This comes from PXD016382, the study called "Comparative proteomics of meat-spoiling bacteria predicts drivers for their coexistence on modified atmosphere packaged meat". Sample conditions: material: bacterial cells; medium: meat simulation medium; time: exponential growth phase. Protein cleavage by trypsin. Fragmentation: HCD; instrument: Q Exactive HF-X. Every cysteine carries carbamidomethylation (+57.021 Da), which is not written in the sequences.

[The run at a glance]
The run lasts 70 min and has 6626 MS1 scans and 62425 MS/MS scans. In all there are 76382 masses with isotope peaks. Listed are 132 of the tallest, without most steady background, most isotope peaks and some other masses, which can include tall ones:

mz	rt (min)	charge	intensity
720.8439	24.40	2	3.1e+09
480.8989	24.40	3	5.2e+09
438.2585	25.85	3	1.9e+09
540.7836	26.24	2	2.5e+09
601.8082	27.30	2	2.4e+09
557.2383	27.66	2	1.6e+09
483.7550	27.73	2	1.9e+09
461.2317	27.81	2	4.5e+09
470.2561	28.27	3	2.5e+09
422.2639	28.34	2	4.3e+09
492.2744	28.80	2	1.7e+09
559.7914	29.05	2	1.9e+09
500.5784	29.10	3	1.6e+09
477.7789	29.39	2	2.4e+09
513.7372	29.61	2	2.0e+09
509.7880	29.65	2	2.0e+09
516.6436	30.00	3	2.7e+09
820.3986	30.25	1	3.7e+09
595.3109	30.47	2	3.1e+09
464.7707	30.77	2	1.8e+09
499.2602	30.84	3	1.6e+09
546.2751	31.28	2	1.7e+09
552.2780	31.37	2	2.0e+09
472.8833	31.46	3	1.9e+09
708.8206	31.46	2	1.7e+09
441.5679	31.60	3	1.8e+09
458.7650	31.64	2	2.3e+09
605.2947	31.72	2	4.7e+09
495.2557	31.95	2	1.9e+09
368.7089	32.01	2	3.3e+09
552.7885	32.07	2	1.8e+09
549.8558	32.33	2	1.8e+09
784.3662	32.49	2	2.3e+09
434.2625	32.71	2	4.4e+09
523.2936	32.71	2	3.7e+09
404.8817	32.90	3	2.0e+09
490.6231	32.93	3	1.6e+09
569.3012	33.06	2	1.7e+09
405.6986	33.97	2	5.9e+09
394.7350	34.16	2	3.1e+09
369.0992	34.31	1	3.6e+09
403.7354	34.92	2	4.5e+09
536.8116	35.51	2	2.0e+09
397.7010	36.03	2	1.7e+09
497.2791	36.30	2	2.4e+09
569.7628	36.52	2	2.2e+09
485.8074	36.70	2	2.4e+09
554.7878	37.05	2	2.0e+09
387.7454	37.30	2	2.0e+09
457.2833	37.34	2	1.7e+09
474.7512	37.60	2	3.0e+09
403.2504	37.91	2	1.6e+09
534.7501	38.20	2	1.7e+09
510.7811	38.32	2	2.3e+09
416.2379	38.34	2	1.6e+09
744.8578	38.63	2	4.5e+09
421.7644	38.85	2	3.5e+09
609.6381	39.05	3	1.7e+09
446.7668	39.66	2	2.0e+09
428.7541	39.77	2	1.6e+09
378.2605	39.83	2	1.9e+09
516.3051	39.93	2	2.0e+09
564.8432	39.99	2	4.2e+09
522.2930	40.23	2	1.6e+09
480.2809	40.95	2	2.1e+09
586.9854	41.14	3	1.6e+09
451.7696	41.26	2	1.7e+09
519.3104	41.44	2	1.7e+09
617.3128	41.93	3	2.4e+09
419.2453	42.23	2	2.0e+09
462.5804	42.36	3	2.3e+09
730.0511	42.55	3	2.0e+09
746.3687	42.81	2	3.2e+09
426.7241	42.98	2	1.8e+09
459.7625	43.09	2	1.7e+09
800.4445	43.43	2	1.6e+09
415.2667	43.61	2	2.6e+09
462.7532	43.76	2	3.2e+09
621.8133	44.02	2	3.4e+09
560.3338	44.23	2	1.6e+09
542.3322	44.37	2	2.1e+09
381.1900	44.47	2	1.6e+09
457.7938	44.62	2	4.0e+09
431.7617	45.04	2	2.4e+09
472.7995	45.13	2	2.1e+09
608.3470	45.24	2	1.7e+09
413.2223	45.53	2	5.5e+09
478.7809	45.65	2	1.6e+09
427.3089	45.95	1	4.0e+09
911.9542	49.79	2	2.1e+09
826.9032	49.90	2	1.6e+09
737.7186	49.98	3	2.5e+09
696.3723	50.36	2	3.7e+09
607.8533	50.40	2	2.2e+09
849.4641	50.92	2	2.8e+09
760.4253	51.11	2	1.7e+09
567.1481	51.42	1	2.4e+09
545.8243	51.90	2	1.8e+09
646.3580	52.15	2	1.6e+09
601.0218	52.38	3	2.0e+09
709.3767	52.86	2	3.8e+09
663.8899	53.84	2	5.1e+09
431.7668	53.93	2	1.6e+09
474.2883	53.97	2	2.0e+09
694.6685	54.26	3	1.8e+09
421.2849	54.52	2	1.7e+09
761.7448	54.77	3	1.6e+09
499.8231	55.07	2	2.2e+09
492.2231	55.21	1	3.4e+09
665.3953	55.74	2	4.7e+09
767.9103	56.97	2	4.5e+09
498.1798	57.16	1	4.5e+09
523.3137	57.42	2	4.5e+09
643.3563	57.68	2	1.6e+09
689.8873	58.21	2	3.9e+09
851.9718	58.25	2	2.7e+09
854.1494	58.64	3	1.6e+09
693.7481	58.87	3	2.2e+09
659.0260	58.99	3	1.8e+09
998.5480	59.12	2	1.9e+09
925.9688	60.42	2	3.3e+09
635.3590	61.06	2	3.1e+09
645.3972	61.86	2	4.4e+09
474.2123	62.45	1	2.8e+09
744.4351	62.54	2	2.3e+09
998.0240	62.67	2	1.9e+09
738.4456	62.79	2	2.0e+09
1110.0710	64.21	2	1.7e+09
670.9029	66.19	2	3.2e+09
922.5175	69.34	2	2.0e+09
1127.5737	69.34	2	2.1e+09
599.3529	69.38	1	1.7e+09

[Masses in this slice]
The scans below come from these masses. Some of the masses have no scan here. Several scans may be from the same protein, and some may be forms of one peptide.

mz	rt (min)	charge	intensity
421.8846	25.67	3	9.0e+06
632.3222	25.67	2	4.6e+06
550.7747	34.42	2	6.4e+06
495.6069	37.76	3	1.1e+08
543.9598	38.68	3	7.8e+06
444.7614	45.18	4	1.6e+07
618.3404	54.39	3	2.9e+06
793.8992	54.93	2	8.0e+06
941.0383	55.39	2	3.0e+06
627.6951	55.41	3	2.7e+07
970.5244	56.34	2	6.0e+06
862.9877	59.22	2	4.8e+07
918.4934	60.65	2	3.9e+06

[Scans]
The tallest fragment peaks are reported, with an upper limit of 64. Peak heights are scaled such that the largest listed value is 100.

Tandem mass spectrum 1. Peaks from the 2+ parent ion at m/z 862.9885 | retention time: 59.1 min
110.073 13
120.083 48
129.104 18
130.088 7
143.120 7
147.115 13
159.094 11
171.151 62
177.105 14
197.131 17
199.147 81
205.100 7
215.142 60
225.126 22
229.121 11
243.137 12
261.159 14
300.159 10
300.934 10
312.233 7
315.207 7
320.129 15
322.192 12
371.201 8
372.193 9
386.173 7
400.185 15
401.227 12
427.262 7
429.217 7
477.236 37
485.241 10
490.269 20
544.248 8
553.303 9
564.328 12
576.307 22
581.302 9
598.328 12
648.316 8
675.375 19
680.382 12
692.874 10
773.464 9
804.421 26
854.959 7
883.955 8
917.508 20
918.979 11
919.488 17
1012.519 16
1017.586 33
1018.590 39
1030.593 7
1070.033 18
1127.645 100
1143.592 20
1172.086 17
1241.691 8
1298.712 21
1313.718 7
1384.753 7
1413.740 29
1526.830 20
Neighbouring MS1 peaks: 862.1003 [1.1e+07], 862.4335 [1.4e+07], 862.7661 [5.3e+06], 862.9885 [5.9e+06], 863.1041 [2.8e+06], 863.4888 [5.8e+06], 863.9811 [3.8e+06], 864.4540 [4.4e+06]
Peptide call: VVIDGNPLLEVVSQDK
Assignment confidence: firm, 99%
Alternatives: none
Source protein: Prolyl oligopeptidase family serine peptidase (RAK27_17360, A0AAW9K6V8)
Labelled peaks: y1-H2O at 129.10; y1-NH3 at 130.09; y1 at 147.12; a2 at 171.15; b2 at 199.15; int(LE-CO) at 215.14; int(LE-H2O) at 225.13; int(ID) at 229.12; int(LE) at 243.14; b3 at 312.23; y3-H2O at 372.19; int(IDGN) at 400.19; b4 at 427.26; y4 at 477.24; y10²⁺ at 564.33; y5 at 576.31; b6-NH3 at 581.30; b6 at 598.33; y6 at 675.38; y7 at 804.42; y8 at 917.51; y9 at 1030.59; y10 at 1127.65; y11 at 1241.69; y12 at 1298.71; y13 at 1413.74; y14 at 1526.83

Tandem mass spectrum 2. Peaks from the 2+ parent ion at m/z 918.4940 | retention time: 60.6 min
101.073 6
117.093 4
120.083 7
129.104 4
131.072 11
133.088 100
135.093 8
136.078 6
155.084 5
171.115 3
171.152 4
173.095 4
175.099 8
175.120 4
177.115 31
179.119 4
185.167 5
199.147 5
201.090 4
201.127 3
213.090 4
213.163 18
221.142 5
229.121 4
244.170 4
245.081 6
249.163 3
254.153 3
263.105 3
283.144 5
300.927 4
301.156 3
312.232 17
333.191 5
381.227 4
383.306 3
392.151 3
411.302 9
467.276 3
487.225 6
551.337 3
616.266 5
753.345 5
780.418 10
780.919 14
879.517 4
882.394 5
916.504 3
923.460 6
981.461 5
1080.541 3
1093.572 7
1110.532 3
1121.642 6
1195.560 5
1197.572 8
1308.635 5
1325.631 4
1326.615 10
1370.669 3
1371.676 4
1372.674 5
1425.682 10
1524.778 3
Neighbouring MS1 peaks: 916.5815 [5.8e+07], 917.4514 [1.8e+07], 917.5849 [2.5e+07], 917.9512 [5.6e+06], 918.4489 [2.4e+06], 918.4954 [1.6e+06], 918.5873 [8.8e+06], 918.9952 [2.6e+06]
Peptide call: [-17.0265]-QLFDEVELTNIAVHPK
Assignment confidence: good, 90%
Alternatives: none
Source protein: Ribosomal protein S18-alanine N-acetyltransferase (rimI, A0AAW9K567)
Labelled peaks: imm(Q) at 101.07; imm(F) at 120.08; y1-H2O at 129.10; y2 at 244.17; y3 at 381.23; b4 at 487.23; y5 at 551.34; b5 at 616.27; y8 at 879.52; y10 at 1121.64

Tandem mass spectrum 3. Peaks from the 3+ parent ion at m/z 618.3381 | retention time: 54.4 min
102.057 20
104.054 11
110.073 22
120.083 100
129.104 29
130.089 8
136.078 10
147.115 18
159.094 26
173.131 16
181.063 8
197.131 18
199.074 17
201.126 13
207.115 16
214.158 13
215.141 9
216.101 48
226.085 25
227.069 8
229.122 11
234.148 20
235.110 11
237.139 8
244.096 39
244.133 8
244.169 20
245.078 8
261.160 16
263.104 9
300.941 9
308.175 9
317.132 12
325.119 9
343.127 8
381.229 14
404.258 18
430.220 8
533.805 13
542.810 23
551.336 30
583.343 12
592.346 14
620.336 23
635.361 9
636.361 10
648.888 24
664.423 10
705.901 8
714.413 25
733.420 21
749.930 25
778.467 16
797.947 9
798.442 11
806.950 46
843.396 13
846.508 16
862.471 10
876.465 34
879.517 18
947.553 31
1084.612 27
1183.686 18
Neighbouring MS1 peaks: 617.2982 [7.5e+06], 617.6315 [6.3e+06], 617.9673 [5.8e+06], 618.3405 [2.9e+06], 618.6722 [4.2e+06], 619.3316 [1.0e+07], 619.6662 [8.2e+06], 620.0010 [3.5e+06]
Against scan 2, the neutral mass is about 17.02 Da heavier. Recurring here: that scan's y2, y3, y5 and y8.
Peptide call: QLFDEVELTNIAVHPK
Assignment confidence: good, 90%
Alternatives: none
Source protein: Ribosomal protein S18-alanine N-acetyltransferase (rimI, A0AAW9K567)
Labelled peaks: imm(E) at 102.06; imm(H) at 110.07; imm(F) at 120.08; y1-H2O at 129.10; y1-NH3 at 130.09; y1 at 147.12; a2 at 214.16; y2 at 244.17; int(AVH) at 308.18; y3 at 381.23; y5 at 551.34; y6 at 664.42; y7 at 778.47; b7-H2O at 843.40; y8 at 879.52
Likely interfering peptide: NENAMIVHTLITDGLSK, 3+, precursor 619.33. Ions: y2 at 234.15; b2 at 244.10; y4 at 404.26; y6 at 620.34; y7 at 733.42; y8 at 846.51; y9 at 947.55; y10 at 1084.61; y11 at 1183.69

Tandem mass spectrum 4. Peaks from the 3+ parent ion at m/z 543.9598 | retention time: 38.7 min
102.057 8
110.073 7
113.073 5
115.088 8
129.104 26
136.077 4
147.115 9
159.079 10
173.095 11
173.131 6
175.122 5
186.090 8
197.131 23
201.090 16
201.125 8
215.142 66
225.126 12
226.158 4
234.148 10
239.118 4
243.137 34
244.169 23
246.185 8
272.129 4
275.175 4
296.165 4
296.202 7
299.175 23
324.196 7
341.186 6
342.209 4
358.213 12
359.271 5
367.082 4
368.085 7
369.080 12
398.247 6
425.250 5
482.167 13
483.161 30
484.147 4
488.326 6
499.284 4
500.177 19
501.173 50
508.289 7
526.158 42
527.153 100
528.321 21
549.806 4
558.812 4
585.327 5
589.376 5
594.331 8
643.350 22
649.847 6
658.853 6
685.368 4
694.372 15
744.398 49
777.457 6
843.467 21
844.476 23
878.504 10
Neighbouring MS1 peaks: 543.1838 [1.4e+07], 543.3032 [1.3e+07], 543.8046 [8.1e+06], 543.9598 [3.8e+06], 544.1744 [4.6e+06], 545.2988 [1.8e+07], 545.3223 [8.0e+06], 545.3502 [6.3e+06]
Peptide call: ELAEATHTSTTSILR
Assignment confidence: firm, 99%
Alternatives: none
Source protein: MurR/RpiR family transcriptional regulator (RAK27_07065, A0AAW9K598)
Labelled peaks: a1 at 102.06; imm(H) at 110.07; y1 at 175.12; a2 at 215.14; b2-H2O at 225.13; b2 at 243.14; int(AEA) at 272.13; b3-H2O at 296.17; y4 at 488.33; y9-H2O²⁺ at 499.28; y9²⁺ at 508.29; y10-H2O²⁺ at 549.81; y10²⁺ at 558.81; y11-H2O²⁺ at 585.33; y5 at 589.38; y11²⁺ at 594.33; y12-H2O²⁺ at 649.85; y12²⁺ at 658.85; y13-H2O²⁺ at 685.37; y13²⁺ at 694.37; y7 at 777.46; y8 at 878.50

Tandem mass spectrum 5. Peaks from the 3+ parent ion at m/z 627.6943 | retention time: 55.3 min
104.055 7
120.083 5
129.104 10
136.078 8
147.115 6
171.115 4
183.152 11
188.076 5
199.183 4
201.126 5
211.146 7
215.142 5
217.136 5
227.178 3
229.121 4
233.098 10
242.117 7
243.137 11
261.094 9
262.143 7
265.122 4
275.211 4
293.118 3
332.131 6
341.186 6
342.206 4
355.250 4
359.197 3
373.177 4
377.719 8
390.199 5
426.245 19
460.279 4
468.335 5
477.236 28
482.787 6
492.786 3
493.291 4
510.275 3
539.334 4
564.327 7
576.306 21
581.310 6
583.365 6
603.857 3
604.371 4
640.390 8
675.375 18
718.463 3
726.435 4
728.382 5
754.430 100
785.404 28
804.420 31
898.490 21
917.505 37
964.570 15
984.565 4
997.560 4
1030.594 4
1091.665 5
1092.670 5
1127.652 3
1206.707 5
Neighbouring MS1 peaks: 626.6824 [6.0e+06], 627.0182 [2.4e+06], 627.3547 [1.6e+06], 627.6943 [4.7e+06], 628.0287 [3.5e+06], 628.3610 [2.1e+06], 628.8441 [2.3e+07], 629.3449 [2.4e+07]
Relative to scan 1, this peptide measures about 156.10 Da heavier. The peaks in common include scan 1's y4, y5, y6, y7, y8, y9, y10 and y10²⁺. Shifted by that mass: scan 1's b2 to 355.25 (b3 here), b3 to 468.34 (b4 here), b4 to 583.37 (b5 here), b6 to 754.43 (b7 here).
Peptide call: RVVIDGNPLLEVVSQDK
Assignment confidence: firm, 99%
Alternatives: none
Source protein: Prolyl oligopeptidase family serine peptidase (RAK27_17360, A0AAW9K6V8)
Labelled peaks: b2-NH3²⁺ at 120.08; y1-H2O at 129.10; y1 at 147.12; int(PL-CO) at 183.15; int(LL-CO) at 199.18; int(ID-CO) at 201.13; int(PL) at 211.15; int(LE-CO) at 215.14; int(LL) at 227.18; int(ID) at 229.12; int(LE) at 243.14; y2 at 262.14; int(LEV) at 342.21; b3 at 355.25; y3-NH3 at 373.18; b7²⁺ at 377.72; y3 at 390.20; b8²⁺ at 426.25; b4 at 468.34; y4 at 477.24; b9²⁺ at 482.79; b10²⁺ at 539.33; y10²⁺ at 564.33; y5 at 576.31; b5 at 583.37; b11²⁺ at 603.86; b6 at 640.39; y6 at 675.38; a7 at 726.44; b7 at 754.43; y7 at 804.42; y8 at 917.51; b9 at 964.57; y9 at 1030.59; y10 at 1127.65; b11 at 1206.71

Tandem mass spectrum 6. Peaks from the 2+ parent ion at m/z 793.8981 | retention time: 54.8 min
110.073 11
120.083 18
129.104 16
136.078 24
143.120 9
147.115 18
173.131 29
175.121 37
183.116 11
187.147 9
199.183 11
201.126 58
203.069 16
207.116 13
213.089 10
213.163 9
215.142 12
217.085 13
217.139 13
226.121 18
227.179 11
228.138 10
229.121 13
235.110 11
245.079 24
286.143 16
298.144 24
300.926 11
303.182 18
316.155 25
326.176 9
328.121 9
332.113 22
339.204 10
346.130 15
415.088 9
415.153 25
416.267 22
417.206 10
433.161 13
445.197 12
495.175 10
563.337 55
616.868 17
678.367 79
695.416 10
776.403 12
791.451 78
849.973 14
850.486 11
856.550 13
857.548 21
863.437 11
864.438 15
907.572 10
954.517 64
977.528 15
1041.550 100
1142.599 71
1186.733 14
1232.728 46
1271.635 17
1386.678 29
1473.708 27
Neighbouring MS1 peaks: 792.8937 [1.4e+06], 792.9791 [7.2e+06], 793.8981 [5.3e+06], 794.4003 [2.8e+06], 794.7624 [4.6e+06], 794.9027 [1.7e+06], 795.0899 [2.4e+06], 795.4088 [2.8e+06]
Peptide call: ISDETSYIDFLQR
Assignment confidence: firm, 99%
Alternatives: none
Source protein: MurR/RpiR family transcriptional regulator (RAK27_07065, A0AAW9K598)
Labelled peaks: imm(F) at 120.08; imm(Y) at 136.08; a2 at 173.13; y1 at 175.12; b2-H2O at 183.12; b2 at 201.13; int(SD) at 203.07; int(DE-CO) at 217.09; int(ID) at 229.12; int(DE) at 245.08; b3-H2O at 298.14; y2 at 303.18; b3 at 316.16; int(SDE) at 332.11; int(DET) at 346.13; y3 at 416.27; a4 at 417.21; int(SDET) at 433.16; b4 at 445.20; y4 at 563.34; y5 at 678.37; y6 at 791.45; y7 at 954.52; y8 at 1041.55; y9 at 1142.60; y10 at 1271.64; y11 at 1386.68; y12 at 1473.71

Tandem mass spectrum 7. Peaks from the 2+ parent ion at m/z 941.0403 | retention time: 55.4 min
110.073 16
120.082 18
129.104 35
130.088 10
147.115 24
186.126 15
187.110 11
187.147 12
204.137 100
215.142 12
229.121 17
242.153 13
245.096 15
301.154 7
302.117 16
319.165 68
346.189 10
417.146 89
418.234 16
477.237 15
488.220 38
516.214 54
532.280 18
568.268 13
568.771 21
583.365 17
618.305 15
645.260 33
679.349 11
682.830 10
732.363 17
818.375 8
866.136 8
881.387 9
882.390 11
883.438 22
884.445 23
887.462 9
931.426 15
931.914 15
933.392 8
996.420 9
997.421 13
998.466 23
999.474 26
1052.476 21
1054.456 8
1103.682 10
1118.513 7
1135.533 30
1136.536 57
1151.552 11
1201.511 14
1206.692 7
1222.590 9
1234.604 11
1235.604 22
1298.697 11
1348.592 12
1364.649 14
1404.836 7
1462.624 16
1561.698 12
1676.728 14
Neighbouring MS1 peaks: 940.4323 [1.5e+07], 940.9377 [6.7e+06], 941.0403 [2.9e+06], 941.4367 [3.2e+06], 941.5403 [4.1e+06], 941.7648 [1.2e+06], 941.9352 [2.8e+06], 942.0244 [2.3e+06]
Same neutral mass as scan 5, at another charge and at about the same time. Shared peaks include that scan's b5, b11, y1 and y4.
Peptide call: RVVIDGNPLLEVVSQDK
Assignment confidence: good, 90%
Alternatives: none
Source protein: Prolyl oligopeptidase family serine peptidase (RAK27_17360, A0AAW9K6V8)
Labelled peaks: y1-H2O at 129.10; y1-NH3 at 130.09; y1 at 147.12; y4 at 477.24; b5 at 583.37; b11 at 1206.69; y12 at 1298.70; b13 at 1404.84
Likely interfering peptide: TLEEGQAVTFDVEDGNR, 2+, precursor 940.45. Ions: b2 at 215.14; y3 at 346.19; y9 at 1052.48; y10 at 1151.55; y11 at 1222.59

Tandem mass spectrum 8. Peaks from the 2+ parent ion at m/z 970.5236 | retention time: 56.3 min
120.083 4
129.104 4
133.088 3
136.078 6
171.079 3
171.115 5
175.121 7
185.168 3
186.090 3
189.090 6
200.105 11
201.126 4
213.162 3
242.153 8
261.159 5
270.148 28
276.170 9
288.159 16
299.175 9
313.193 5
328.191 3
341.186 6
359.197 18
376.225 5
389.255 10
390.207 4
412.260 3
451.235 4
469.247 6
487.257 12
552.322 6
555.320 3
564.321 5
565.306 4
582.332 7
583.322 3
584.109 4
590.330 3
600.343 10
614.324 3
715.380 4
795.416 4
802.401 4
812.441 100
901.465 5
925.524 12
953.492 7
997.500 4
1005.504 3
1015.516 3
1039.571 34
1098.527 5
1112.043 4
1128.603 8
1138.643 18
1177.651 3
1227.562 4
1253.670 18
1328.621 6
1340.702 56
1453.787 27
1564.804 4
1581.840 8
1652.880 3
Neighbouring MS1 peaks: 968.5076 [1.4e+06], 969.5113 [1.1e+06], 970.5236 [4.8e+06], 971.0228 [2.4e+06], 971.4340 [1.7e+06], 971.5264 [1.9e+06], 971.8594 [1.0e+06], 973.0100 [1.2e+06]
Peptide call: STVAQLSDVNIPYYITR
Assignment confidence: firm, 99%
Alternatives: none
Source protein: MurR/RpiR family transcriptional regulator (RAK27_07065, A0AAW9K598)
Labelled peaks: imm(Y) at 136.08; b2-H2O at 171.08; int(VA) at 171.12; y1 at 175.12; b2 at 189.09; int(AQ) at 200.11; int(TV) at 201.13; int(QL) at 242.15; b3-H2O at 270.15; y2 at 276.17; b3 at 288.16; int(VAQ) at 299.18; int(AQL) at 313.19; b4-H2O at 341.19; b4 at 359.20; y3 at 389.26; int(VAQL) at 412.26; b5-H2O at 469.25; b5 at 487.26; y4 at 552.32; b6-H2O at 582.33; b6-NH3 at 583.32; b6 at 600.34; y5 at 715.38; y6-NH3 at 795.42; b8 at 802.40; y6 at 812.44; y7 at 925.52; b10-H2O at 997.50; b10 at 1015.52; y8 at 1039.57; b11 at 1128.60; y9 at 1138.64; y10 at 1253.67; y11 at 1340.70; y12 at 1453.79; y13 at 1581.84; y14 at 1652.88

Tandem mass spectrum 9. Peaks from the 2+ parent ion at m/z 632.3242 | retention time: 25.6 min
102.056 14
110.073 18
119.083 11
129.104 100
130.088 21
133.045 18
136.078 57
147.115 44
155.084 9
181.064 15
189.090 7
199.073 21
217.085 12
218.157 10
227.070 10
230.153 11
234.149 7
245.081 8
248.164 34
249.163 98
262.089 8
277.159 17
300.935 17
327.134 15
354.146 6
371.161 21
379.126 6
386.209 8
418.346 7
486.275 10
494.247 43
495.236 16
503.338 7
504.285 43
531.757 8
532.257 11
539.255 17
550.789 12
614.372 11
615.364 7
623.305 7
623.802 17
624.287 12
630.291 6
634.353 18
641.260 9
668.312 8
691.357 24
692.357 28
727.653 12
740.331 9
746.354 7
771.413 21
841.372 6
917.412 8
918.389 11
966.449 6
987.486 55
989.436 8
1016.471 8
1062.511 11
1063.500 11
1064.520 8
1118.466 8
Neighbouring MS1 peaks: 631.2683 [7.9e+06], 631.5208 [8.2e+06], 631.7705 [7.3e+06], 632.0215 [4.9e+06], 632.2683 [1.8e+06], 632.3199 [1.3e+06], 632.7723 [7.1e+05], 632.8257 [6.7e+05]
Peptide call: YISEHSEAVTK
Assignment confidence: firm, 99%
Alternatives: none
Source protein: MurR/RpiR family transcriptional regulator (RAK27_07065, A0AAW9K598)
Labelled peaks: imm(E) at 102.06; imm(H) at 110.07; y1-H2O at 129.10; y1-NH3 at 130.09; imm(Y) at 136.08; y1 at 147.12; int(SE-CO) at 189.09; int(SE-H2O) at 199.07; int(SE) at 217.09; y2-H2O at 230.15; y2 at 248.16; a2 at 249.16; b2 at 277.16; int(SEH) at 354.15; y7²⁺ at 386.21; y9²⁺ at 494.25; y10²⁺ at 550.79; b5 at 630.29; y6 at 634.35; y7 at 771.41; b8 at 917.41; y9 at 987.49

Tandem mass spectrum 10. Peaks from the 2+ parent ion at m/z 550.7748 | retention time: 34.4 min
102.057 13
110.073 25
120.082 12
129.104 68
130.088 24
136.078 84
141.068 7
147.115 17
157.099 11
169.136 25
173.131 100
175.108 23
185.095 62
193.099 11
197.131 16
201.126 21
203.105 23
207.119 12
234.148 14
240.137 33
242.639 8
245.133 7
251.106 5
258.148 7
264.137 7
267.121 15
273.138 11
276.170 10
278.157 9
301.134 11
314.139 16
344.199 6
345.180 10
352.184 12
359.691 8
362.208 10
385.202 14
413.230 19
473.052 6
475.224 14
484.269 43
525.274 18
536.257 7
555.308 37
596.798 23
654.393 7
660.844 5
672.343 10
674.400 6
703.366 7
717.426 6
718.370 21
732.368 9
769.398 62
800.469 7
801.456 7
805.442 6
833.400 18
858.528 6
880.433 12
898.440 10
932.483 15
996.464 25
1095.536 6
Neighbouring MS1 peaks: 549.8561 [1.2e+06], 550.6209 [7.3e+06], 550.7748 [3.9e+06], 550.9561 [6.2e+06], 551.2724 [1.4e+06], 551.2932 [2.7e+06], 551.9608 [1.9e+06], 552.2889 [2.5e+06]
Peptide call: TTEPFYQSK
Assignment confidence: firm, 99%
Alternatives: none
Source protein: MurR/RpiR family transcriptional regulator (RAK27_07065, A0AAW9K598)
Labelled peaks: imm(E) at 102.06; imm(F) at 120.08; y1-H2O at 129.10; y1-NH3 at 130.09; imm(Y) at 136.08; y1 at 147.12; a2 at 175.11; b2-H2O at 185.10; b2 at 203.11; y2 at 234.15; b3-H2O at 314.14; y3-H2O at 344.20; y3-NH3 at 345.18; y3 at 362.21; y6²⁺ at 385.20; int(TEPF) at 475.22; y4 at 525.27; int(PFYQ) at 536.26; y5 at 672.34; y6 at 769.40; y7-H2O at 880.43; y7 at 898.44
Likely interfering peptide: SIEKPVYDYAAHTR, 3+, precursor 550.62. Ions: b2 at 201.13; y2 at 276.17; y3 at 413.23; y4 at 484.27; y5 at 555.31; b6 at 654.39; y6 at 718.37; y7 at 833.40; b8 at 932.48; y8 at 996.46; y9 at 1095.54

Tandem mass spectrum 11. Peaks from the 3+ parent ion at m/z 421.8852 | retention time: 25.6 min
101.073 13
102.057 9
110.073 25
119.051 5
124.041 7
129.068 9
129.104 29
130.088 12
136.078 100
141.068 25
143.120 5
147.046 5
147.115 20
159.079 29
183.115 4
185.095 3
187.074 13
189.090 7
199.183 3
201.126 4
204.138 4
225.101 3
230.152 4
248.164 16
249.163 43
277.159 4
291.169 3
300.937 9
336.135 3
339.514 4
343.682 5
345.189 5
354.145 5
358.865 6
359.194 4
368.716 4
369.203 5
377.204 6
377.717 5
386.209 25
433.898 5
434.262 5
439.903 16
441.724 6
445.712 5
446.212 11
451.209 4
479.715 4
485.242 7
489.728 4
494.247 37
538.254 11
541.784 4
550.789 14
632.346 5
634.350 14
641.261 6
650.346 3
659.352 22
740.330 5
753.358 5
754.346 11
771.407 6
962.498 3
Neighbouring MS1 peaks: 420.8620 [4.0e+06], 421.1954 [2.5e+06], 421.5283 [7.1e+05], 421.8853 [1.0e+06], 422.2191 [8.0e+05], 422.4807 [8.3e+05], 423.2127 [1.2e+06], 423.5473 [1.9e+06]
Same neutral mass as scan 9, in a different charge state and at about the same time. Shared peaks include scan 9's b2, y1, y2, y6, y7, y7²⁺, y9²⁺ and y10²⁺.
Peptide call: YISEHSEAVTK
Assignment confidence: firm, 99%
Alternatives: none
Source protein: MurR/RpiR family transcriptional regulator (RAK27_07065, A0AAW9K598)
Labelled peaks: imm(E) at 102.06; imm(H) at 110.07; y1-H2O at 129.10; y1-NH3 at 130.09; imm(Y) at 136.08; y1 at 147.12; y4-NH3²⁺ at 201.13; int(HS) at 225.10; y2-H2O at 230.15; y2 at 248.16; a2 at 249.16; b2 at 277.16; int(SEH-H2O) at 336.14; int(SEH) at 354.15; y7-H2O²⁺ at 377.20; y7²⁺ at 386.21; y8-H2O²⁺ at 441.72; y9-H2O²⁺ at 485.24; y9²⁺ at 494.25; y10-H2O²⁺ at 541.78; y10²⁺ at 550.79; y6 at 634.35; y7 at 771.41

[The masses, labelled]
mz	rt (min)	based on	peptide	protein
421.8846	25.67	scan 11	YISEHSEAVTK	MurR/RpiR family transcriptional regulator (A0AAW9K598)
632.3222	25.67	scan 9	YISEHSEAVTK	MurR/RpiR family transcriptional regulator (A0AAW9K598)
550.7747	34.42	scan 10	TTEPFYQSK	MurR/RpiR family transcriptional regulator (A0AAW9K598)
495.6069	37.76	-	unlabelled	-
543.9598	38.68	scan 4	ELAEATHTSTTSILR	MurR/RpiR family transcriptional regulator (A0AAW9K598)
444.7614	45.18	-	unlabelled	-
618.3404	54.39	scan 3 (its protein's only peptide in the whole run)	QLFDEVELTNIAVHPK	rimI (rests on one peptide)
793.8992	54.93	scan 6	ISDETSYIDFLQR	MurR/RpiR family transcriptional regulator (A0AAW9K598)
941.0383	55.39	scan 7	RVVIDGNPLLEVVSQDK	Prolyl oligopeptidase family serine peptidase (A0AAW9K6V8)
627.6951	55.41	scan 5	RVVIDGNPLLEVVSQDK	Prolyl oligopeptidase family serine peptidase (A0AAW9K6V8)
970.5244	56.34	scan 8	STVAQLSDVNIPYYITR	MurR/RpiR family transcriptional regulator (A0AAW9K598)
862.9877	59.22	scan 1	VVIDGNPLLEVVSQDK	Prolyl oligopeptidase family serine peptidase (A0AAW9K6V8)
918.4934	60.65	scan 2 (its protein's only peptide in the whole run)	[-17.0265]-QLFDEVELTNIAVHPK	rimI (rests on one peptide)

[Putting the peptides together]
- Scans 1, 5 and 7: 2 peptides of Prolyl oligopeptidase family serine peptidase (RAK27_17360, A0AAW9K6V8). These scans cover residues 6-22 of its 250 residues.
- Scans 4, 6, 8, 9, 10 and 11: 5 peptides of MurR/RpiR family transcriptional regulator (RAK27_07065, A0AAW9K598). These scans cover residues 20-30, 35-49, 82-103 and 202-218 of its 250 residues.